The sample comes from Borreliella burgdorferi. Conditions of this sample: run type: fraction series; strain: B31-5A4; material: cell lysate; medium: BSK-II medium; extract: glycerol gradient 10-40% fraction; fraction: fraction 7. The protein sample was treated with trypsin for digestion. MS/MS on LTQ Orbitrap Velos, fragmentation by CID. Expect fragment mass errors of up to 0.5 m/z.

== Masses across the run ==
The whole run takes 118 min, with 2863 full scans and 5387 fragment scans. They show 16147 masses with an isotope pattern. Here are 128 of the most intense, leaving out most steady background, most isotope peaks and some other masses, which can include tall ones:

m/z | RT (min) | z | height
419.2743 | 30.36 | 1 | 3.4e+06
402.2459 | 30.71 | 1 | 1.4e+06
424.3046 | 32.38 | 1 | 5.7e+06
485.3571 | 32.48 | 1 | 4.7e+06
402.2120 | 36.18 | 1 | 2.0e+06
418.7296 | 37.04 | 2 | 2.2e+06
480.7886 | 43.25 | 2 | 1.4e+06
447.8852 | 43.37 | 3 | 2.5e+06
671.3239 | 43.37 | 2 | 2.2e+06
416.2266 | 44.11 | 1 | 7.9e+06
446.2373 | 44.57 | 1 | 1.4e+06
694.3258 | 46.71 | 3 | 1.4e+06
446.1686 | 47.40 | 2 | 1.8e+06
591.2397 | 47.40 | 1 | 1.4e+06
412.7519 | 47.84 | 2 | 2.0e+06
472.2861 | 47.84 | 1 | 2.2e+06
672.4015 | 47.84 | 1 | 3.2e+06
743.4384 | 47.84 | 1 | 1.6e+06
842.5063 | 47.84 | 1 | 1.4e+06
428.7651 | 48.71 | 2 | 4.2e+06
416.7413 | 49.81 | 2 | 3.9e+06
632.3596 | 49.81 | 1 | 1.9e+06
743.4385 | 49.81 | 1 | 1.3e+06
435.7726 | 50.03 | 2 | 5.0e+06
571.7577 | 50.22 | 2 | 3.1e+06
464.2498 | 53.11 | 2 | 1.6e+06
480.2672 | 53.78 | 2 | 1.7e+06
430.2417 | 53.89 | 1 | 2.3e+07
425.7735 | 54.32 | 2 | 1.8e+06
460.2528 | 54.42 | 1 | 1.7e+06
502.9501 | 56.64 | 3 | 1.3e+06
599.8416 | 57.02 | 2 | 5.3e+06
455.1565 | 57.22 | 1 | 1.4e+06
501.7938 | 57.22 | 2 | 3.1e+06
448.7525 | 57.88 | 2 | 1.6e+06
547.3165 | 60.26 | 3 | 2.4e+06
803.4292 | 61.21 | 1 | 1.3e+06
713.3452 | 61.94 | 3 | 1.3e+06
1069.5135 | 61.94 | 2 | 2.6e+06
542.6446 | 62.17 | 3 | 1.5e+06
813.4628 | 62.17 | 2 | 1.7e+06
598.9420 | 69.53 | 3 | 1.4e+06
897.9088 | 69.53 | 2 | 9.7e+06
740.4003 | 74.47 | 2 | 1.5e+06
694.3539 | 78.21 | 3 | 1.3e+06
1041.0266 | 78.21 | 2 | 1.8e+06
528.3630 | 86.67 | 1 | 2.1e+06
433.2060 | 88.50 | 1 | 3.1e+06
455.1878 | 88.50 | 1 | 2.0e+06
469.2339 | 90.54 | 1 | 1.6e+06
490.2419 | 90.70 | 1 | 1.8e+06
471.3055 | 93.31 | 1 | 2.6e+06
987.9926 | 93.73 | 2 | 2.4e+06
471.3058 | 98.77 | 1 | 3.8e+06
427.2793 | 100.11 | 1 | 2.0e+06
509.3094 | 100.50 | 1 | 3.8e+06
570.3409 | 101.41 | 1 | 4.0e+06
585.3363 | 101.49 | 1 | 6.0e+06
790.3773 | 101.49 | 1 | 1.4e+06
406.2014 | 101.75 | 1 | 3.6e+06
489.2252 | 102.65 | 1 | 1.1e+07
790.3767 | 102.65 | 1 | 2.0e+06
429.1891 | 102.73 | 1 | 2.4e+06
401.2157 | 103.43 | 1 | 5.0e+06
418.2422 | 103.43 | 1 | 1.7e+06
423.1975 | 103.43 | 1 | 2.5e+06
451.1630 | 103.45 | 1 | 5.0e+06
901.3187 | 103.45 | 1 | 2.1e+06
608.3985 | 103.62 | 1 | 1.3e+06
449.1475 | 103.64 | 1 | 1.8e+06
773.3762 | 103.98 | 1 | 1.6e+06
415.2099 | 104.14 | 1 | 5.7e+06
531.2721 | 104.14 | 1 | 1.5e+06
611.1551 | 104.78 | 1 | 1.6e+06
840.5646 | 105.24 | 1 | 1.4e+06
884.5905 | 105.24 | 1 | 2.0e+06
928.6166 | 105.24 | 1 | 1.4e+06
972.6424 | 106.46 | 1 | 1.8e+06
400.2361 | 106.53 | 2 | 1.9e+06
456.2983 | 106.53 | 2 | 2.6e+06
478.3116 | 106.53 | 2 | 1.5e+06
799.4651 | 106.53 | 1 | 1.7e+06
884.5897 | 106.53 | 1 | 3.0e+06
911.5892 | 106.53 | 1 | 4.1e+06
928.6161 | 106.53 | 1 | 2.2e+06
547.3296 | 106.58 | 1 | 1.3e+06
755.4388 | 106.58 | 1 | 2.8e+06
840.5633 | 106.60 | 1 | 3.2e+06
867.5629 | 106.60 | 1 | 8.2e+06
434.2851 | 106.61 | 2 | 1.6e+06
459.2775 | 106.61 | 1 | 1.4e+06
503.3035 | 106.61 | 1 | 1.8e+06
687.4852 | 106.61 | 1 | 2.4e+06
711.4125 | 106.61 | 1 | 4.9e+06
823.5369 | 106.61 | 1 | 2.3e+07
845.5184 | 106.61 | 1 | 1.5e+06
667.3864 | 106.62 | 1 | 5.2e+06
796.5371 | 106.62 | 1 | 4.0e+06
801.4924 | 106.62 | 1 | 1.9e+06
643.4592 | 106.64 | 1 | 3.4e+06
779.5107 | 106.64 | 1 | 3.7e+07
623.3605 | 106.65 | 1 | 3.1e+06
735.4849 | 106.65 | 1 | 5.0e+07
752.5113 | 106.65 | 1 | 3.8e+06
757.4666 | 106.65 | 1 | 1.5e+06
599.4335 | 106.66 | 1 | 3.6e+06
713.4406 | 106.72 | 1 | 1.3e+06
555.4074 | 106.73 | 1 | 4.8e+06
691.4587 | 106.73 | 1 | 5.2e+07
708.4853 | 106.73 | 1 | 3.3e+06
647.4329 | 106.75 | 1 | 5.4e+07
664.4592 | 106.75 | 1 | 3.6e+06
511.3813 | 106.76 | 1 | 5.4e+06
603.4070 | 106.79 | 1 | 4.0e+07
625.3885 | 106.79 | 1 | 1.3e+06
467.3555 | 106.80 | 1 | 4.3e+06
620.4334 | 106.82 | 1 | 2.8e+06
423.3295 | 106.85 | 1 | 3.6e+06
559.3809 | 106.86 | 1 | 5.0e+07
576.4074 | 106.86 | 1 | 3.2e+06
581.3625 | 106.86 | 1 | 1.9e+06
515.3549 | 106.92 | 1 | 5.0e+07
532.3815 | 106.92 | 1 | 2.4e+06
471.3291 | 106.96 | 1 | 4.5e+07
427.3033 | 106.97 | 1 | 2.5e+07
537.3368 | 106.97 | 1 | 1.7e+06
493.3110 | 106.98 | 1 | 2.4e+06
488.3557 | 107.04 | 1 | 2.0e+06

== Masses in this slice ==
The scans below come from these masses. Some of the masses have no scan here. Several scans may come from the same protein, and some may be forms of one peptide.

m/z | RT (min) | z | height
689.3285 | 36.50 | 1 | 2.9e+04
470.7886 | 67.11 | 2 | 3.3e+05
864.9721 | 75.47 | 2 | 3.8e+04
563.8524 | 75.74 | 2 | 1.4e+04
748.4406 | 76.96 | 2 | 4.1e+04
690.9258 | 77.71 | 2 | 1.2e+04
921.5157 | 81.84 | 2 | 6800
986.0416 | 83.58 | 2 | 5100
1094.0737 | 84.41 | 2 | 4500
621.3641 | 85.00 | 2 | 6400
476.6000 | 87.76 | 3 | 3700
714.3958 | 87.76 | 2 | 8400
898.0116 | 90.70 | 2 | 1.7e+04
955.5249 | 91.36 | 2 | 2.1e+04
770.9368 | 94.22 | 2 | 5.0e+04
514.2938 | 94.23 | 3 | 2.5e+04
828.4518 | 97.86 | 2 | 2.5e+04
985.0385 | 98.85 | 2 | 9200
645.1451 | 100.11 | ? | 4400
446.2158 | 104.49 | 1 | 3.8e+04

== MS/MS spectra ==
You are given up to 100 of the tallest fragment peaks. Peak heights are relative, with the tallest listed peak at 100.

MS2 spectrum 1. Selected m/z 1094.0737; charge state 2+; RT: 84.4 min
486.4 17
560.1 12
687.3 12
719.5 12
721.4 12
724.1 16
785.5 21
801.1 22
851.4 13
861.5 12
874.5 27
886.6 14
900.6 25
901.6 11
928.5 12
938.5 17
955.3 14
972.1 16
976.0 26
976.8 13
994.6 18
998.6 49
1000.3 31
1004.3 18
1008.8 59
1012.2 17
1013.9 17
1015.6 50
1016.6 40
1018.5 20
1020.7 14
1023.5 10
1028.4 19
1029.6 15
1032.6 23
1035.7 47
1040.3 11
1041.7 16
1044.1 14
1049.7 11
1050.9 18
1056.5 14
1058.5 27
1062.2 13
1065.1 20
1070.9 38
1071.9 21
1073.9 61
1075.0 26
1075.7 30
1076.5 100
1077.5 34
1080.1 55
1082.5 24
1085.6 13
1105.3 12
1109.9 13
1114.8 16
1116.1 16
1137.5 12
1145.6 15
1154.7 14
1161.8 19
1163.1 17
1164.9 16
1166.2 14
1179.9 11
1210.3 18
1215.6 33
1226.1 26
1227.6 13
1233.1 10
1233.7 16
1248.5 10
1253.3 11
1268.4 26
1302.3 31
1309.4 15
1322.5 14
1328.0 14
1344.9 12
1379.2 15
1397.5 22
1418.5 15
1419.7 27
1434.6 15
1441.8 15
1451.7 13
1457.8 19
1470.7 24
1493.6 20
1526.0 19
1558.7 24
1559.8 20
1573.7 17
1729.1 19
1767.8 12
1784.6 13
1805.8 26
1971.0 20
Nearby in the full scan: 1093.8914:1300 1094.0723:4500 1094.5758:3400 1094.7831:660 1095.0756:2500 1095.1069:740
Peptide candidates:
- SEELGLTLETVEIEQLGQAK [confident, 99%]
Protein: Chaperonin GroEL (groEL, P0C923)
Assignments: {"y8": 886.6, "y9": 1015.6, "y9 M+1": 1016.6, "y11": 1215.6, "y13": 1457.8, "y14": 1558.7, "y14 M+1": 1559.8, "y16": 1729.1, "y18": 1971.0}

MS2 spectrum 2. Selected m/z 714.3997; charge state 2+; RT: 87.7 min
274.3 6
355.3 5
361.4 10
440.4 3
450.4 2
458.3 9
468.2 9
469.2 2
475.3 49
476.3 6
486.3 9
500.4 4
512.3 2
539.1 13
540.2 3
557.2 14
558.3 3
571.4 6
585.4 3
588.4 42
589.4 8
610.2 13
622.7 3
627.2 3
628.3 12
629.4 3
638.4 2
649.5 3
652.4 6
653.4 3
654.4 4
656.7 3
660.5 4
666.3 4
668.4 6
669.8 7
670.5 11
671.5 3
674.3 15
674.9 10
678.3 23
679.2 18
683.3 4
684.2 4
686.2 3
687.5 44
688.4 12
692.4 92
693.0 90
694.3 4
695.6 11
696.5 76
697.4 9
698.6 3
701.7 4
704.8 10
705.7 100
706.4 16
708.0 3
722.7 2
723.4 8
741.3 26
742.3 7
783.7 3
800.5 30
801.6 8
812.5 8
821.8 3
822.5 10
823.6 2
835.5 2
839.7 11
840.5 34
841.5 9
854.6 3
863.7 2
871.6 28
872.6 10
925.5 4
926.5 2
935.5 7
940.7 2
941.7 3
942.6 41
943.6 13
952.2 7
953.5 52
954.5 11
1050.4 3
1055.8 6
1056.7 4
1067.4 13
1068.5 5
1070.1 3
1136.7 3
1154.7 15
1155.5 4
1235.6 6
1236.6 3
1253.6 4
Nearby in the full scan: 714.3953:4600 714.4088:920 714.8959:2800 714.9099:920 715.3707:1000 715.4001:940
Peptide candidates:
- EGDALAALVLNSVR [confident, 99%]
Protein: Chaperonin GroEL (groEL, P0C923)
Assignments: {"y2": 274.3, "y3": 361.4, "a5 or y4-NH3": 458.3, "b5-H2O": 468.2, "y4": 475.3, "y4 M+1": 476.3, "b5": 486.3, "b6": 557.2, "b6 M+1": 558.3, "y5-NH3": 571.4, "y5": 588.4, "y5 M+1": 589.4, "b7": 628.3, "b7 M+1": 629.4, "y6-NH3": 670.5, "y6-NH3 M+1": 671.5, "y6": 687.5, "y6 M+1": 688.4, "precursor-H2O++": 705.7, "b8-H2O": 723.4, "b8": 741.3, "b8 M+1": 742.3, "y7": 800.5, "y7 M+1": 801.6, "b9-H2O": 822.5, "b9-H2O M+1": 823.6, "b9": 840.5, "b9 M+1": 841.5, "y8-NH3": 854.6, "y8": 871.6, "y8 M+1": 872.6, "y9": 942.6, "y9 M+1": 943.6, "b10": 953.5, "b10 M+1": 954.5, "y10": 1055.8, "y10 M+1": 1056.7, "b12-H2O": 1136.7, "b12": 1154.7, "b12 M+1": 1155.5, "b13-H2O": 1235.6}

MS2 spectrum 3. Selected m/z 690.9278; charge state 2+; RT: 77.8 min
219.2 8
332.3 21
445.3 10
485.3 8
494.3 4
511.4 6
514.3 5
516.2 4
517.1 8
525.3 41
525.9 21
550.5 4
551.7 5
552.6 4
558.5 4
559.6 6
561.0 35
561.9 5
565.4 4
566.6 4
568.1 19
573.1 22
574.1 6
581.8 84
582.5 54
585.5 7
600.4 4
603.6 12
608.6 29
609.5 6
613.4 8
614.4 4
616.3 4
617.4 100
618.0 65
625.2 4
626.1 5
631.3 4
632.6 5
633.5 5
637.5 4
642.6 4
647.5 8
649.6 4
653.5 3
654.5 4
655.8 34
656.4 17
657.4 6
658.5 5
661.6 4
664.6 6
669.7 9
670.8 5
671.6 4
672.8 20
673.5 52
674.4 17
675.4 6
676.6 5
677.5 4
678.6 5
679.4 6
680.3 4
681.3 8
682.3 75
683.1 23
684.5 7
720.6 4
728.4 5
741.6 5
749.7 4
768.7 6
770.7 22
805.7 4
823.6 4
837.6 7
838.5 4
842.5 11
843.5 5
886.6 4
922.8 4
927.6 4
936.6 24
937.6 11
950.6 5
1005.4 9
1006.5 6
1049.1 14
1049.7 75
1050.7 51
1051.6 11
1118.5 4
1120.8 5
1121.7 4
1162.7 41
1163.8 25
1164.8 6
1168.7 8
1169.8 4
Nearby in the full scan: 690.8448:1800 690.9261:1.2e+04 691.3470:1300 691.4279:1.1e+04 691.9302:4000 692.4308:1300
Peptide candidates:
- VLGTNKPLLIIAE [confident, 99%]
Protein: Chaperonin GroEL (groEL, P0C923)
Assignments: {"y2": 219.2, "y3": 332.3, "y4": 445.3, "b5": 485.3, "b10++": 525.3, "y5": 558.5, "b11++": 581.8, "b6": 613.4, "b6 M+1": 614.4, "b12++": 617.4, "y6-H2O": 653.5, "y6": 671.6, "precursor-H2O++": 682.3, "b8": 823.6, "b9": 936.6, "b9 M+1": 937.6, "b10": 1049.7, "b10 M+1": 1050.7, "b11": 1162.7, "b11 M+1": 1163.8, "y11": 1168.7, "y11 M+1": 1169.8}

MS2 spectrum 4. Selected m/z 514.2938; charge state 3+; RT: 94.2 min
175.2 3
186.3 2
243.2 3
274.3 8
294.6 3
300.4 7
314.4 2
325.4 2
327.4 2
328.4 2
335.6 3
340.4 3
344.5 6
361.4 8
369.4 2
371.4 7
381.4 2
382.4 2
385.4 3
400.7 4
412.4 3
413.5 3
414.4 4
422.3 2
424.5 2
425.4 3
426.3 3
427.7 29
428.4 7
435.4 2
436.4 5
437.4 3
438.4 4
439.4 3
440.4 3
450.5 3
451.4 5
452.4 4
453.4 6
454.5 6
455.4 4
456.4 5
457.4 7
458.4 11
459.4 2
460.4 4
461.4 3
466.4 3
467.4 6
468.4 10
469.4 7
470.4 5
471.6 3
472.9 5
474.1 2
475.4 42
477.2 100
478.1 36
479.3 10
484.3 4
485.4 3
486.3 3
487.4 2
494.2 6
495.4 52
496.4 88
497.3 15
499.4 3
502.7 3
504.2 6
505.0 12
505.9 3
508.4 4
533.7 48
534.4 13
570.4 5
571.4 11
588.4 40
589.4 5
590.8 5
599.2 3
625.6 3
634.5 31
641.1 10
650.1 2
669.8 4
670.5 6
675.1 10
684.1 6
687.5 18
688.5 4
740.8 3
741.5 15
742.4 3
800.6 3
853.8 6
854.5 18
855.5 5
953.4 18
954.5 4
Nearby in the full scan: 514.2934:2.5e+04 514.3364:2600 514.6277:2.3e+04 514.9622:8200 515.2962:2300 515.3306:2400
Against scan 2, this peptide measures about 113.07 Da heavier. Recurring here: that scan's y2, y4, y5, y6 and y7. Shifted by that mass: scan 2's b7 to 741.5 (b8 here), b8 to 854.5 (b9 here), b9 to 953.4 (b10 here).
Peptide candidates:
- IEGDALAALVLNSVR [confident, 99%]
Protein: Chaperonin GroEL (groEL, P0C923)
Assignments: {"y1": 175.2, "b2": 243.2, "y2": 274.3, "y4-NH3 or a5": 458.4, "b10-H2O++ or b5-H2O": 468.4, "y4": 475.4, "b10++": 477.2, "b11++": 533.7, "y5-H2O": 570.4, "y5-NH3 or a6": 571.4, "y5": 588.4, "y5 M+1": 589.4, "b13++": 634.5, "y13-H2O++": 641.1, "b14-H2O++": 675.1, "y6": 687.5, "y6 M+1": 688.5, "b8": 741.5, "b8 M+1": 742.4, "y7": 800.6, "b9": 854.5, "b9 M+1": 855.5, "b10": 953.4, "b10 M+1": 954.5}

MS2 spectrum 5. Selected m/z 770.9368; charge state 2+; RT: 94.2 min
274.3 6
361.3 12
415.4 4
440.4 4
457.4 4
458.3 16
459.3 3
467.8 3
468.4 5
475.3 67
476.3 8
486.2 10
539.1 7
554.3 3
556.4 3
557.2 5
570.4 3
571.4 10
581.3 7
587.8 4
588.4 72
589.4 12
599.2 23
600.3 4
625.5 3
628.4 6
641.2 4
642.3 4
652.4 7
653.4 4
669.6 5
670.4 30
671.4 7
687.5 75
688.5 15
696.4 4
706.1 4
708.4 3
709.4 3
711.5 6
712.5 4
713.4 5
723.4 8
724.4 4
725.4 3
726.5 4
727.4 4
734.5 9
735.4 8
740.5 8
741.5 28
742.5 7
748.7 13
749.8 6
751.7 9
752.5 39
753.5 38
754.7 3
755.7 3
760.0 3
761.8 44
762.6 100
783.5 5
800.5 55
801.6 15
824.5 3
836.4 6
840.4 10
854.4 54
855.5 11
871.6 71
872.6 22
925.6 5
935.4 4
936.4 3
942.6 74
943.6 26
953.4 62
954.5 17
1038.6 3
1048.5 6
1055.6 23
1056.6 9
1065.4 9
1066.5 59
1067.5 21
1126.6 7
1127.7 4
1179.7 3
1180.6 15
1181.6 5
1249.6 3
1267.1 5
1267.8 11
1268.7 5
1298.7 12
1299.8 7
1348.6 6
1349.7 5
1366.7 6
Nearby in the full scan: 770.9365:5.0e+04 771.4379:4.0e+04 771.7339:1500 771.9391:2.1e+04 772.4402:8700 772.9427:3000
Same neutral mass as scan 4, at another charge and at about the same time. Shared peaks include that scan's b8, b9, b10, y2, y4, y5, y6 and y7.
Peptide candidates:
- IEGDALAALVLNSVR [confident, 99%]
Protein: Chaperonin GroEL (groEL, P0C923)
Assignments: {"y2": 274.3, "y3": 361.3, "b4": 415.4, "a5 or y4-NH3": 458.3, "y4": 475.3, "y4 M+1": 476.3, "b5": 486.2, "y5-H2O": 570.4, "a6 or y5-NH3": 571.4, "b6-H2O": 581.3, "y5": 588.4, "y5 M+1": 589.4, "b6": 599.2, "b6 M+1": 600.3, "b7-H2O": 652.4, "b7-H2O M+1": 653.4, "b7": 670.4, "b7 M+1": 671.4, "y6": 687.5, "y6 M+1": 688.5, "a8": 713.4, "b8-H2O": 723.4, "b8-H2O M+1": 724.4, "b8": 741.5, "b8 M+1": 742.5, "precursor-H2O++": 761.8, "y7-NH3": 783.5, "y7": 800.5, "y7 M+1": 801.6, "b9-H2O": 836.4, "b9": 854.4, "b9 M+1": 855.5, "y8": 871.6, "y8 M+1": 872.6, "y9": 942.6, "y9 M+1": 943.6, "b10": 953.4, "b10 M+1": 954.5, "y10": 1055.6, "y10 M+1": 1056.6, "b11": 1066.5, "b11 M+1": 1067.5, "y11": 1126.6, "y11 M+1": 1127.7, "b12": 1180.6, "b12 M+1": 1181.6, "b13": 1267.8, "b13 M+1": 1268.7, "y13": 1298.7, "y13 M+1": 1299.8, "b14": 1366.7}

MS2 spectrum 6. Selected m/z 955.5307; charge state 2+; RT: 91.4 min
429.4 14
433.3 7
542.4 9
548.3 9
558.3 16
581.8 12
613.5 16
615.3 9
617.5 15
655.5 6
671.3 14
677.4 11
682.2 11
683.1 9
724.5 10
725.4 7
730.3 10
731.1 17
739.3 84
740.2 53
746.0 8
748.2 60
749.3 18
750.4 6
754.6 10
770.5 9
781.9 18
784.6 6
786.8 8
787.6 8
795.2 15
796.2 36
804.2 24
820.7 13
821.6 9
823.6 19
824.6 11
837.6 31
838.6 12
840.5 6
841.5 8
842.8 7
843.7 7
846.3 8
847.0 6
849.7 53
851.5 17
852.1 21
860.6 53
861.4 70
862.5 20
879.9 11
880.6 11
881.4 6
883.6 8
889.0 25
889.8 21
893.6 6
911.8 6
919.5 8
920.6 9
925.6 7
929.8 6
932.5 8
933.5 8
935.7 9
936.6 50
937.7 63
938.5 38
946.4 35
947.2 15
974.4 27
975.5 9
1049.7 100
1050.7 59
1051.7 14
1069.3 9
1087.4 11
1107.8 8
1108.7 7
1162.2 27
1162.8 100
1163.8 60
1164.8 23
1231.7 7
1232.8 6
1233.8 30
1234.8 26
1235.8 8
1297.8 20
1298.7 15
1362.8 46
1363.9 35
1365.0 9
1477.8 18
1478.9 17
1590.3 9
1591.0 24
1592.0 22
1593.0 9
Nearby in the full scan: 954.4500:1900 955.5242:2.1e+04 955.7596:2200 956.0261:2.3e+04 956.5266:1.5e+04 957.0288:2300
Compared with scan 3, this peptide measures about 529.21 Da heavier. Recurring here: scan 3's b6, b8, b9, b10, b11 and b12++. Shifted by that mass: that scan's y2 to 748.2 (y7 here), y3 to 861.4 (y8 here), y4 to 974.4 (y9 here).
Peptide candidates:
- VLGTNKPLLIIAEDIEGD [confident, 99%]
Protein: Chaperonin GroEL (groEL, P0C923)
Assignments: {"y4": 433.3, "y5": 548.3, "b6": 613.5, "b12++": 617.5, "y6": 677.4, "b13++": 682.2, "y7-H2O": 730.3, "y7": 748.2, "y7 M+1": 749.3, "y14++": 770.5, "b15++": 796.2, "b8": 823.6, "b8 M+1": 824.6, "y16-H2O++": 840.5, "y16++": 849.7, "b16++": 860.6, "y8": 861.4, "y8 M+1": 862.5, "b9-NH3": 919.5, "b9": 936.6, "precursor-H2O++": 946.4, "y9": 974.4, "y9 M+1": 975.5, "b10": 1049.7, "b10 M+1": 1050.7, "b11": 1162.8, "b11 M+1": 1163.8, "b12": 1233.8, "b12 M+1": 1234.8, "y12": 1297.8, "y12 M+1": 1298.7, "b13": 1362.8, "b13 M+1": 1363.9, "b14": 1477.8, "b14 M+1": 1478.9, "b15": 1591.0, "b15 M+1": 1592.0}

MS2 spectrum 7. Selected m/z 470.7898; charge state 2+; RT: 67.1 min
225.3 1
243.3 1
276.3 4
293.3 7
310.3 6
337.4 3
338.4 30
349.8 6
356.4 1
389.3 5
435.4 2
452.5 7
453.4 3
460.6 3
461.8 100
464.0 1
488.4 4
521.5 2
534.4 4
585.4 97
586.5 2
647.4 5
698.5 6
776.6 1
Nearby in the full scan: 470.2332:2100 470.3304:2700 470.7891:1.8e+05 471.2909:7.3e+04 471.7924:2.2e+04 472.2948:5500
Peptide candidates:
- ELLPVLEK [confident, 99%]
Protein: Chaperonin GroEL (groEL, P0C923)
Assignments: {"b2": 243.3, "y2": 276.3, "y5++": 293.3, "b3-H2O": 338.4, "y6++": 349.8, "y3": 389.3, "b4-H2O": 435.4, "b4": 453.4, "precursor-H2O++": 461.8, "y4": 488.4, "b5-H2O": 534.4, "y5": 585.4, "y5 M+1": 586.5, "b6-H2O": 647.4, "y6": 698.5}

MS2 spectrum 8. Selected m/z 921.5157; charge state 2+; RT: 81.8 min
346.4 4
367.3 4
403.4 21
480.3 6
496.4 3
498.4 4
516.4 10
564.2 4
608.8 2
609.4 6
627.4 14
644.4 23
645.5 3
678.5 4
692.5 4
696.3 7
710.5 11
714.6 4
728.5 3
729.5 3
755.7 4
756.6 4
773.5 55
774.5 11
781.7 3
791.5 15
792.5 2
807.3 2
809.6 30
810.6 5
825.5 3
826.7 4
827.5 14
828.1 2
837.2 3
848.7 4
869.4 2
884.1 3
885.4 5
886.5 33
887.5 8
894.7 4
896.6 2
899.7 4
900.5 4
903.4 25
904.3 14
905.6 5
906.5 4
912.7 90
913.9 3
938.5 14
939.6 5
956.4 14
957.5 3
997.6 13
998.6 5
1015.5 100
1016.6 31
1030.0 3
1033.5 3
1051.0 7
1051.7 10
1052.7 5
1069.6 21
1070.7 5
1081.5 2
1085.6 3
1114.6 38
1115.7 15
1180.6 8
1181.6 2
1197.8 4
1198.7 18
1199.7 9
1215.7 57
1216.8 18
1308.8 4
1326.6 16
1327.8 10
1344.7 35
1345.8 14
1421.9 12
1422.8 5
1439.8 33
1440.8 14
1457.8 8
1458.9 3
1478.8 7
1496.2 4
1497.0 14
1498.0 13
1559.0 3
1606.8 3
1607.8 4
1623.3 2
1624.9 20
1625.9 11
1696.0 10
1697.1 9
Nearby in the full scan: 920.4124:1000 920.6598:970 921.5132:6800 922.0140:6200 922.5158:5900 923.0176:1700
Compared with scan 1, this peptide measures about 345.12 Da lighter. The peaks in common include scan 1's y8, y9, y11, y13 and y14.
Peptide candidates:
- LGLTLETVEIEQLGQAK [confident, 99%]
Protein: Chaperonin GroEL (groEL, P0C923)
Assignments: {"b4-H2O": 367.3, "y4": 403.4, "b5-H2O": 480.3, "b5": 498.4, "y5": 516.4, "b6-H2O": 609.4, "b6": 627.4, "y6": 644.4, "y6 M+1": 645.5, "b7-H2O": 710.5, "b7": 728.5, "y7": 773.5, "y7 M+1": 774.5, "b8-H2O": 809.6, "b8-H2O M+1": 810.6, "b8": 827.5, "y8-NH3": 869.4, "y8": 886.5, "y8 M+1": 887.5, "precursor-H2O++": 912.7, "b9-H2O": 938.5, "b9-H2O M+1": 939.6, "y9-H2O": 997.6, "y9": 1015.5, "y9 M+1": 1016.6, "b10-H2O": 1051.7, "b10-H2O M+1": 1052.7, "b10": 1069.6, "b10 M+1": 1070.7, "y10": 1114.6, "y10 M+1": 1115.7, "b11-H2O": 1180.6, "b11-H2O M+1": 1181.6, "b11": 1198.7, "b11 M+1": 1199.7, "y11": 1215.7, "y11 M+1": 1216.8, "b12-H2O": 1308.8, "y12": 1344.7, "y12 M+1": 1345.8, "b13": 1439.8, "b13 M+1": 1440.8, "y13": 1457.8, "y13 M+1": 1458.9, "b14-H2O": 1478.8, "b14": 1497.0, "b14 M+1": 1498.0, "y14": 1559.0, "b15-NH3": 1607.8, "b15": 1624.9, "b15 M+1": 1625.9, "b16": 1696.0, "b16 M+1": 1697.1}

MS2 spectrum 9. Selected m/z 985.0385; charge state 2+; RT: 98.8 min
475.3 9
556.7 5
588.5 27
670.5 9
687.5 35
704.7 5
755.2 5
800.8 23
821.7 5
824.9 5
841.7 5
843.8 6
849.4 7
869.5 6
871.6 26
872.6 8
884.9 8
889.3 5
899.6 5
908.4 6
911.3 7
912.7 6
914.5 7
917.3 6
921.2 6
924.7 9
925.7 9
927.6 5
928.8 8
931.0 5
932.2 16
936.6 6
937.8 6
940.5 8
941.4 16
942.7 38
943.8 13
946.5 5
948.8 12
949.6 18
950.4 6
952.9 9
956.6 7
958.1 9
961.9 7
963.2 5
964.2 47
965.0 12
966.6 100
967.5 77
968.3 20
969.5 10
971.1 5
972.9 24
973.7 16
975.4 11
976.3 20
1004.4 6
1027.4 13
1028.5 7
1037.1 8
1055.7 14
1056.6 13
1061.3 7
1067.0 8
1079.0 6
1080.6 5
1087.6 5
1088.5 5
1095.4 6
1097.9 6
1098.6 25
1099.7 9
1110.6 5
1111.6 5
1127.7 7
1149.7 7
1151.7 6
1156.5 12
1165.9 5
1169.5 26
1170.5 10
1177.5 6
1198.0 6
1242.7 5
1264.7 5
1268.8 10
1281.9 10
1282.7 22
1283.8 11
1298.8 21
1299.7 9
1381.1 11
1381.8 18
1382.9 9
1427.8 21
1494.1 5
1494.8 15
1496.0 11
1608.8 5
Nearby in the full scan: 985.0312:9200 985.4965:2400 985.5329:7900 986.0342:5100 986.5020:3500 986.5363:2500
Relative to scan 4, this peptide measures about 428.20 Da heavier. The peaks in common include scan 4's y4, y5 and y6. Moved by the same mass: that scan's b8 to 1169.5 (b12 here), b9 to 1282.7 (b13 here), b10 to 1381.8 (b14 here).
Peptide candidates:
- IAEDIEGDALAALVLNSVR [confident, 99%]
Protein: Chaperonin GroEL (groEL, P0C923)
Assignments: {"y4": 475.3, "y5": 588.5, "y6-NH3": 670.5, "y6": 687.5, "y8": 871.6, "y8 M+1": 872.6, "b9": 914.5, "y9": 942.7, "y9 M+1": 943.8, "precursor-H2O++": 976.3, "b10": 1027.4, "b10 M+1": 1028.5, "y10": 1055.7, "b11-H2O": 1080.6, "b11": 1098.6, "b11 M+1": 1099.7, "b12": 1169.5, "b12 M+1": 1170.5, "b13-H2O": 1264.7, "b13": 1282.7, "b13 M+1": 1283.8, "y13": 1298.8, "y13 M+1": 1299.7, "b14": 1381.8, "b14 M+1": 1382.9, "y14": 1427.8, "b15": 1494.8, "b15 M+1": 1496.0, "b16": 1608.8}

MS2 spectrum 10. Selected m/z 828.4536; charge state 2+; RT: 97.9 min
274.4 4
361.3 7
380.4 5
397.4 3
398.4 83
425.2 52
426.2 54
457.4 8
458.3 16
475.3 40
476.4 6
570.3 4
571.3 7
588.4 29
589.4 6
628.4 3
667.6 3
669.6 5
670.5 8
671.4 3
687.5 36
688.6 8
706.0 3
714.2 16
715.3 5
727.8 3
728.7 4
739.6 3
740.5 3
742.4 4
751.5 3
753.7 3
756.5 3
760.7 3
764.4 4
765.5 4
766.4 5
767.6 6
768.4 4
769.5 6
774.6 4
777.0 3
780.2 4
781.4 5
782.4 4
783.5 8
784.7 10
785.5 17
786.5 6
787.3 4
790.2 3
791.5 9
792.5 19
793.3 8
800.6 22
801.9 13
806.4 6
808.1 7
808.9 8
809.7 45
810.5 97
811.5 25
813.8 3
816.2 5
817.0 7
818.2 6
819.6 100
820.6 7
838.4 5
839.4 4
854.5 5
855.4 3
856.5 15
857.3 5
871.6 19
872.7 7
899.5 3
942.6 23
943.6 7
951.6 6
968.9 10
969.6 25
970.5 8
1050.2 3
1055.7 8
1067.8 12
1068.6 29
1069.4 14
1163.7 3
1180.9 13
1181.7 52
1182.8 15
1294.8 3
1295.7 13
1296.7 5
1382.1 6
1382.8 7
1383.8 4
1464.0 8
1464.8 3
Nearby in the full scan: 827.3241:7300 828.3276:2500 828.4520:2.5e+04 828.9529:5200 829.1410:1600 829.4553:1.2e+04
Against scan 4, the neutral mass is about 115.03 Da heavier. Shared peaks include scan 4's y2, y4, y5, y6 and y7. Shifted by that mass: that scan's b8 to 856.5 (b9 here), b9 to 969.6 (b10 here), b10 to 1068.6 (b11 here).
Peptide candidates:
- DIEGDALAALVLNSVR [confident, 99%]
Protein: Chaperonin GroEL (groEL, P0C923)
Assignments: {"y2": 274.4, "y3": 361.3, "b4-H2O": 397.4, "y4-H2O": 457.4, "y4-NH3": 458.3, "y4": 475.3, "y4 M+1": 476.4, "y5-H2O": 570.3, "y5": 588.4, "y5 M+1": 589.4, "y6-NH3": 670.5, "y6-NH3 M+1": 671.4, "y6": 687.5, "y6 M+1": 688.6, "y7-NH3": 783.5, "b8": 785.5, "b8 M+1": 786.5, "y7": 800.6, "precursor-H2O++": 819.6, "b9-H2O": 838.4, "b9": 856.5, "b9 M+1": 857.3, "y8": 871.6, "y8 M+1": 872.7, "y9": 942.6, "y9 M+1": 943.6, "b10-H2O": 951.6, "b10": 969.6, "b10 M+1": 970.5, "y10": 1055.7, "b11": 1068.6, "b11 M+1": 1069.4, "b12-H2O": 1163.7, "b12": 1181.7, "b12 M+1": 1182.8, "b13": 1295.7, "b13 M+1": 1296.7, "b14": 1382.8, "b14 M+1": 1383.8, "b15-H2O": 1464.0}

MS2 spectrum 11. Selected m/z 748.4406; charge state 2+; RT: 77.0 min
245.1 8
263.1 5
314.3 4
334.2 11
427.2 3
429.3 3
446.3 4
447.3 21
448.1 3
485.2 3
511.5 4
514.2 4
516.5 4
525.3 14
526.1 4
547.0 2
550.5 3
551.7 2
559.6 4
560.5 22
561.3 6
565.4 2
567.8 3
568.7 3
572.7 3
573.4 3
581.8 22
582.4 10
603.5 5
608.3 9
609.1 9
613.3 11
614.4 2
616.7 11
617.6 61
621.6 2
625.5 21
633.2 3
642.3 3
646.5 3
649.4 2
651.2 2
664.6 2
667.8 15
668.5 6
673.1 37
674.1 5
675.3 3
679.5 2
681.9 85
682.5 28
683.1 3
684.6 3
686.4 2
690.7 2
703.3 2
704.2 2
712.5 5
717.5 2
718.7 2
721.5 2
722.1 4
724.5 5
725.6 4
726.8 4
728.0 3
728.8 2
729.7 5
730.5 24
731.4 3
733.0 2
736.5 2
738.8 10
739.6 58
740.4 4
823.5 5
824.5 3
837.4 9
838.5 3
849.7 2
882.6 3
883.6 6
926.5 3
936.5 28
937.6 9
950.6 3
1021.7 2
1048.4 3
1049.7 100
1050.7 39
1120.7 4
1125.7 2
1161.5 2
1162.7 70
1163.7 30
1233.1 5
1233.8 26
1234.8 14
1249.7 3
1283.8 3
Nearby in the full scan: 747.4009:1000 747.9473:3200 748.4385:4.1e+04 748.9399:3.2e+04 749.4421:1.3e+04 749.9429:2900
Compared with scan 3, the neutral mass is about 115.03 Da heavier. Recurring here: that scan's b6, b8, b9, b10, b10++, b11, b11++ and b12++. Moved by the same mass: that scan's y2 to 334.2 (y3 here), y3 to 447.3 (y4 here), y4 to 560.5 (y5 here), y5 to 673.1 (y6 here), y11 to 1283.8 (y12 here).
Peptide candidates:
- VLGTNKPLLIIAED [confident, 99%]
Protein: Chaperonin GroEL (groEL, P0C923)
Assignments: {"y2-H2O": 245.1, "y2": 263.1, "y3": 334.2, "y4-H2O": 429.3, "y4": 447.3, "y4 M+1": 448.1, "b5": 485.2, "b10++": 525.3, "y5": 560.5, "b11++": 581.8, "b6": 613.3, "b6 M+1": 614.4, "b12++": 617.6, "y6": 673.1, "y6 M+1": 674.1, "b13++": 681.9, "precursor-H2O++": 739.6, "b8": 823.5, "b8 M+1": 824.5, "y8": 883.6, "b9": 936.5, "b9 M+1": 937.6, "b10": 1049.7, "b10 M+1": 1050.7, "y10": 1125.7, "b11": 1162.7, "b11 M+1": 1163.7, "b12": 1233.8, "b12 M+1": 1234.8, "y12": 1283.8}

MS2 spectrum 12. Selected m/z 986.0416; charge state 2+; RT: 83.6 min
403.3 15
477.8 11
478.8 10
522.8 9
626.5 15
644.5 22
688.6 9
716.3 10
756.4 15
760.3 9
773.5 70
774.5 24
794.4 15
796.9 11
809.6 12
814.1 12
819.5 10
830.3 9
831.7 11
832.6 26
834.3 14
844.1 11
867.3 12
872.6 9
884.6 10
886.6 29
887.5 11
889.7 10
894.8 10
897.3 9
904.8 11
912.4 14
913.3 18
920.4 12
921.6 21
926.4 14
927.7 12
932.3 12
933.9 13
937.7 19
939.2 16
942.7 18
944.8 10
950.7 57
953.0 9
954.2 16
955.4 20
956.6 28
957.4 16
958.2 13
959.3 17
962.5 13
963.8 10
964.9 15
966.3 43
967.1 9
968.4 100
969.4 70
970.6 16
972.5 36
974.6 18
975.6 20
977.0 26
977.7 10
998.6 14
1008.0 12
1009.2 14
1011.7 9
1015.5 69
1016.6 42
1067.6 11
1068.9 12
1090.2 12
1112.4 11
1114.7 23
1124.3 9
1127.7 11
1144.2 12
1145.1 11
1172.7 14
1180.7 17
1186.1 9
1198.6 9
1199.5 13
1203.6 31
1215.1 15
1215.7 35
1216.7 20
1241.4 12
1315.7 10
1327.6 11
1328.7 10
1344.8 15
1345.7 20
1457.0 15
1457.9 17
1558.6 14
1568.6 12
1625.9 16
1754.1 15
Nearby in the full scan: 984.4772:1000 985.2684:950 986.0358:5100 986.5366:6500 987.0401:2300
Relative to scan 8, the neutral mass is about 129.05 Da heavier. Shared peaks include that scan's y6, y7, y8, y9, y10, y11, y12 and y13. Moved by the same mass: that scan's b6 to 756.4 (b7 here), b8 to 956.6 (b9 here), b10 to 1198.6 (b11 here), b14 to 1625.9 (b15 here), b15 to 1754.1 (b16 here).
Peptide candidates:
- ELGLTLETVEIEQLGQAK [confident, 99%]
Protein: Chaperonin GroEL (groEL, P0C923)
Assignments: {"y4": 403.3, "y6": 644.5, "b7": 756.4, "y7": 773.5, "y7 M+1": 774.5, "y8": 886.6, "y8 M+1": 887.5, "y17++": 921.6, "b9": 956.6, "b9 M+1": 957.4, "precursor-H2O++": 977.0, "y9": 1015.5, "y9 M+1": 1016.6, "b10-H2O": 1067.6, "y10": 1114.7, "b11-H2O": 1180.7, "b11": 1198.6, "y11": 1215.7, "y11 M+1": 1216.7, "y12": 1344.8, "y13": 1457.9, "b15": 1625.9, "b16": 1754.1}

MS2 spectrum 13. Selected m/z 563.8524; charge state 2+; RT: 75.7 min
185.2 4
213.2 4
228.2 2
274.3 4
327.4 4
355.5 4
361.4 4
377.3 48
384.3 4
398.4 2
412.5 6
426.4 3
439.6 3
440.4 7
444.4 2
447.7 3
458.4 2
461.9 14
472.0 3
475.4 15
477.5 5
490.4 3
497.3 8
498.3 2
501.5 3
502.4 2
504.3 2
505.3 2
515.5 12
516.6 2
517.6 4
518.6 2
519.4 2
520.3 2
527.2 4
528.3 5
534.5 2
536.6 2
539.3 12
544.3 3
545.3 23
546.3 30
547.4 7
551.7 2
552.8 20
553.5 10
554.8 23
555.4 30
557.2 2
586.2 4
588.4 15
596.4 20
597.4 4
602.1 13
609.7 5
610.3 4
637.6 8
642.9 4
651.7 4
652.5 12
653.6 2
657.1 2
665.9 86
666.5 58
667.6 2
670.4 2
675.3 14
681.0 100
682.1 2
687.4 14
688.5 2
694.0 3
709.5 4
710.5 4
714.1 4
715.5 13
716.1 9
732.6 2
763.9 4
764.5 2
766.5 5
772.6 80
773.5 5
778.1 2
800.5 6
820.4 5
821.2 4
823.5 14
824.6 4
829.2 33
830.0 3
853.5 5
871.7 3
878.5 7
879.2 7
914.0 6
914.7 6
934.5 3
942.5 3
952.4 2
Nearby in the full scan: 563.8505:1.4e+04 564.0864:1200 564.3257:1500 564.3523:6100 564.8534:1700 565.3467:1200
Compared with scan 2, the neutral mass is about 301.09 Da lighter. Recurring here: that scan's y2, y4, y5, y6, y7, y8 and y9. Moved by the same mass: scan 2's b5 to 185.2 (b2 here), b7 to 327.4 (b4 here), b8 to 440.4 (b5 here), b9 to 539.3 (b6 here), b10 to 652.5 (b7 here).
Peptide candidates:
- ALAALVLNSVR [probable, 90%]
Protein: Chaperonin GroEL (groEL, P0C923)
Assignments: {"b2": 185.2, "y2": 274.3, "b4": 327.4, "b5": 440.4, "y4": 475.4, "b6": 539.3, "precursor-H2O++": 554.8, "y5": 588.4, "b7": 652.5, "b7 M+1": 653.6, "y6": 687.4, "y6 M+1": 688.5, "b8": 766.5, "y7": 800.5, "y8": 871.7, "y9": 942.5}

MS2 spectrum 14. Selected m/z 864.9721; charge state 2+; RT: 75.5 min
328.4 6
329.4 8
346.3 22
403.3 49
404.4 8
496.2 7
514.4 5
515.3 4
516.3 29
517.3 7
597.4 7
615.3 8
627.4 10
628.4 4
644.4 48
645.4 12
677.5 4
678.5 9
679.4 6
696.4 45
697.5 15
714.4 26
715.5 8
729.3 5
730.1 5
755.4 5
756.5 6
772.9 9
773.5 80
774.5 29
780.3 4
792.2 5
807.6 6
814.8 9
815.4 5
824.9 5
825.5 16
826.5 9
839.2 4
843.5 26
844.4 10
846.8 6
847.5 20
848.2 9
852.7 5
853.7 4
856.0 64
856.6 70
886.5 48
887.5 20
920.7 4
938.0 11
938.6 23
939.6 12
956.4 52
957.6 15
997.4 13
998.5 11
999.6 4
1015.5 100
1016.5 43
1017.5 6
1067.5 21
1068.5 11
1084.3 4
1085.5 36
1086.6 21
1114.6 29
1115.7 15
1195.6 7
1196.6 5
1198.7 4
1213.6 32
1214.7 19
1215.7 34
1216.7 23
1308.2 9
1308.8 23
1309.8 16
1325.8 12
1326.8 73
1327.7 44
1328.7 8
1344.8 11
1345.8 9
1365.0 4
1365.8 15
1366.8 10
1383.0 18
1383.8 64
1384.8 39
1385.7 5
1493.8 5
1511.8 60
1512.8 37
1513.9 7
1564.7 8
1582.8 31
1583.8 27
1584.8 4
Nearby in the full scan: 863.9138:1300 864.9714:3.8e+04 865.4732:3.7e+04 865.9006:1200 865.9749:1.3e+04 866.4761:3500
Compared with scan 8, the neutral mass is about 113.09 Da lighter. Shared peaks include scan 8's y5, y6, y7, y8, y9, y10, y11 and y12. Moved by the same mass: that scan's b6 to 514.4 (b5 here), b7 to 615.3 (b6 here), b8 to 714.4 (b7 here), b10 to 956.4 (b9 here), b11 to 1085.5 (b10 here).
Peptide candidates:
- GLTLETVEIEQLGQAK [confident, 99%]
Protein: Chaperonin GroEL (groEL, P0C923)
Assignments: {"y3": 346.3, "y4": 403.3, "y4 M+1": 404.4, "b5-H2O": 496.2, "b5": 514.4, "y5": 516.3, "y5 M+1": 517.3, "b6-H2O": 597.4, "b6": 615.3, "y6-NH3": 627.4, "y6-NH3 M+1": 628.4, "y6": 644.4, "y6 M+1": 645.4, "b7-H2O": 696.4, "b7-H2O M+1": 697.5, "b7": 714.4, "b7 M+1": 715.5, "y13++": 729.3, "y7-H2O": 755.4, "y7-NH3": 756.5, "y7": 773.5, "y7 M+1": 774.5, "a8": 815.4, "b8-H2O": 825.5, "b8-H2O M+1": 826.5, "b8": 843.5, "b8 M+1": 844.4, "precursor-H2O++": 856.0, "y8": 886.5, "y8 M+1": 887.5, "b9-H2O": 938.6, "b9-H2O M+1": 939.6, "b9": 956.4, "b9 M+1": 957.6, "y9-H2O": 997.4, "y9": 1015.5, "y9 M+1": 1016.5, "b10-H2O": 1067.5, "b10-H2O M+1": 1068.5, "b10": 1085.5, "b10 M+1": 1086.6, "y10": 1114.6, "y10 M+1": 1115.7, "b11-H2O": 1195.6, "y11-NH3": 1198.7, "b11": 1213.6, "b11 M+1": 1214.7, "y11": 1215.7, "y11 M+1": 1216.7, "b12": 1326.8, "b12 M+1": 1327.7, "y12": 1344.8, "y12 M+1": 1345.8, "b13-H2O": 1365.8, "b13-H2O M+1": 1366.8, "b13": 1383.8, "b13 M+1": 1384.8, "b14-H2O": 1493.8, "b14": 1511.8, "b14 M+1": 1512.8, "b15": 1582.8, "b15 M+1": 1583.8}

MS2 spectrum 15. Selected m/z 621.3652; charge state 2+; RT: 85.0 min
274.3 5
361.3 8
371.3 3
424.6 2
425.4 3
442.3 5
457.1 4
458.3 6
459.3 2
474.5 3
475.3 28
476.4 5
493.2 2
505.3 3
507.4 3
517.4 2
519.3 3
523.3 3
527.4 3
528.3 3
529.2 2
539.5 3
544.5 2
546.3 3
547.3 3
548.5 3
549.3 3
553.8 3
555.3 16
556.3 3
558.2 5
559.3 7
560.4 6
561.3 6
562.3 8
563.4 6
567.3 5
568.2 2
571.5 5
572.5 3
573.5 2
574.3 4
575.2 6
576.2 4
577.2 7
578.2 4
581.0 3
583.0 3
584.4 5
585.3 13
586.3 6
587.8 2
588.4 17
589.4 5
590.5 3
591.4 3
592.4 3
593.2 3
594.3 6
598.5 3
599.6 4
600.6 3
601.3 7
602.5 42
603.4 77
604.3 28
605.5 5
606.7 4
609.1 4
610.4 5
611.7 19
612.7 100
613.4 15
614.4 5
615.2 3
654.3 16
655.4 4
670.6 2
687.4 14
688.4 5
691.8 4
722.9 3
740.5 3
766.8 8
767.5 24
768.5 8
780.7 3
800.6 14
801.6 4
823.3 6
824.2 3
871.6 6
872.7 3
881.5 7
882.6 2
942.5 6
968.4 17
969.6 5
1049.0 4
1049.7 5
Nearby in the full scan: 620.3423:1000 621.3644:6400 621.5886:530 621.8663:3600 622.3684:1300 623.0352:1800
Against scan 13, this peptide measures about 115.03 Da heavier. The peaks in common include that scan's y2, y4, y5, y6, y7 and y8. Moved by the same mass: that scan's b4 to 442.3 (b5 here), b5 to 555.3 (b6 here), b6 to 654.3 (b7 here), b7 to 767.5 (b8 here), b8 to 881.5 (b9 here).
Peptide candidates:
- DALAALVLNSVR [confident, 99%]
Protein: Chaperonin GroEL (groEL, P0C923)
Assignments: {"y2": 274.3, "y3": 361.3, "b5": 442.3, "y4-NH3": 458.3, "y4-NH3 M+1": 459.3, "y4": 475.3, "y4 M+1": 476.4, "b6": 555.3, "b6 M+1": 556.3, "y5": 588.4, "y5 M+1": 589.4, "precursor-H2O++": 612.7, "b7": 654.3, "b7 M+1": 655.4, "y6": 687.4, "y6 M+1": 688.4, "b8": 767.5, "b8 M+1": 768.5, "y7": 800.6, "y7 M+1": 801.6, "y8": 871.6, "y8 M+1": 872.7, "b9": 881.5, "b9 M+1": 882.6, "b11-H2O": 1049.7}

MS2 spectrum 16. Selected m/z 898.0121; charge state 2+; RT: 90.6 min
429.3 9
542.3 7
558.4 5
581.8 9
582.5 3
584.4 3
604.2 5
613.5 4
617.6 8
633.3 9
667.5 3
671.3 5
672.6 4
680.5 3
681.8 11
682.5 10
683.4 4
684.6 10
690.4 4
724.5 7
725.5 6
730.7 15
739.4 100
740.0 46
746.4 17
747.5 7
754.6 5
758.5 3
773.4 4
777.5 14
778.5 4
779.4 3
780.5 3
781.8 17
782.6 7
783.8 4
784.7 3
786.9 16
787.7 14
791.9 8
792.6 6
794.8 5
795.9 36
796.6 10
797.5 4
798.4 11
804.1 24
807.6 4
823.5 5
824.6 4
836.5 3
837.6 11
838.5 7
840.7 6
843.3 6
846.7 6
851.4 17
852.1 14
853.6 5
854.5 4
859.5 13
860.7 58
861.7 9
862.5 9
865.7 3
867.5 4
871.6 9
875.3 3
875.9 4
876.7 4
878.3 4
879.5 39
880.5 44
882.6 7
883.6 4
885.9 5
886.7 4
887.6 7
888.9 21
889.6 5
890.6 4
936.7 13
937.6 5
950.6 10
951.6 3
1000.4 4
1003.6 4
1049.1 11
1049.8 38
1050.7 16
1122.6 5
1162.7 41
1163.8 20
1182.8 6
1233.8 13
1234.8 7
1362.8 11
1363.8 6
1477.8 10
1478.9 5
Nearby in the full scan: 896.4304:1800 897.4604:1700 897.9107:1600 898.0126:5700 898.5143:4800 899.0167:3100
Compared with scan 6, the neutral mass is about 115.04 Da lighter. The peaks in common include that scan's b10, b11, b12, b12++, b13, b14, b15++ and b16++. Moved by the same mass: scan 6's y7 to 633.3 (y6 here), y8 to 746.4 (y7 here), y9 to 859.5 (y8 here), y12 to 1182.8 (y11 here).
Peptide candidates:
- VLGTNKPLLIIAEDIEG [confident, 99%]
Protein: Chaperonin GroEL (groEL, P0C923)
Assignments: {"b6": 613.5, "b12++": 617.6, "y6": 633.3, "a7": 682.5, "b14++": 739.4, "y7": 746.4, "y7 M+1": 747.5, "b15++": 795.9, "b8": 823.5, "y8": 859.5, "b16++": 860.7, "precursor-H2O++": 888.9, "b9": 936.7, "b9 M+1": 937.6, "b10": 1049.8, "b10 M+1": 1050.7, "b11": 1162.7, "b11 M+1": 1163.8, "y11": 1182.8, "b12": 1233.8, "b12 M+1": 1234.8, "b13": 1362.8, "b13 M+1": 1363.8, "b14": 1477.8, "b14 M+1": 1478.9}

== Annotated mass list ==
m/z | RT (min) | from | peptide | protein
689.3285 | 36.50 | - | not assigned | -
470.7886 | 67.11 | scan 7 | ELLPVLEK | groEL
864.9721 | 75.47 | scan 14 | GLTLETVEIEQLGQAK | groEL
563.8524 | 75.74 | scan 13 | ALAALVLNSVR | groEL
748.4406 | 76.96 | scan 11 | VLGTNKPLLIIAED | groEL
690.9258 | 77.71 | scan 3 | VLGTNKPLLIIAE | groEL
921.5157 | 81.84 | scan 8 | LGLTLETVEIEQLGQAK | groEL
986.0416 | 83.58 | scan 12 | ELGLTLETVEIEQLGQAK | groEL
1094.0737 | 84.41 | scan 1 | SEELGLTLETVEIEQLGQAK | groEL
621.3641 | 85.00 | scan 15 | DALAALVLNSVR | groEL
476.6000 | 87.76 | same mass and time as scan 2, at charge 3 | EGDALAALVLNSVR | groEL
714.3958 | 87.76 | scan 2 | EGDALAALVLNSVR | groEL
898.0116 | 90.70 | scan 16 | VLGTNKPLLIIAEDIEG | groEL
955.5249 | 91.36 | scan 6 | VLGTNKPLLIIAEDIEGD | groEL
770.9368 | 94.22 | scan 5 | IEGDALAALVLNSVR | groEL
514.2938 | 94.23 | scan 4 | IEGDALAALVLNSVR | groEL
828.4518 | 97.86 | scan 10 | DIEGDALAALVLNSVR | groEL
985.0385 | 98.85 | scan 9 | IAEDIEGDALAALVLNSVR | groEL
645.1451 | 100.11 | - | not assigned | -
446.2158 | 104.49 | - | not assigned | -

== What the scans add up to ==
- Scans 1, 2, 3, 4, 5, 6, 7, 8, 9, 10, 11, 12, 13, 14, 15 and 16: 15 peptides of Chaperonin GroEL (groEL, P0C923). These scans cover residues 231-267 and 301-320 of its 545 residues.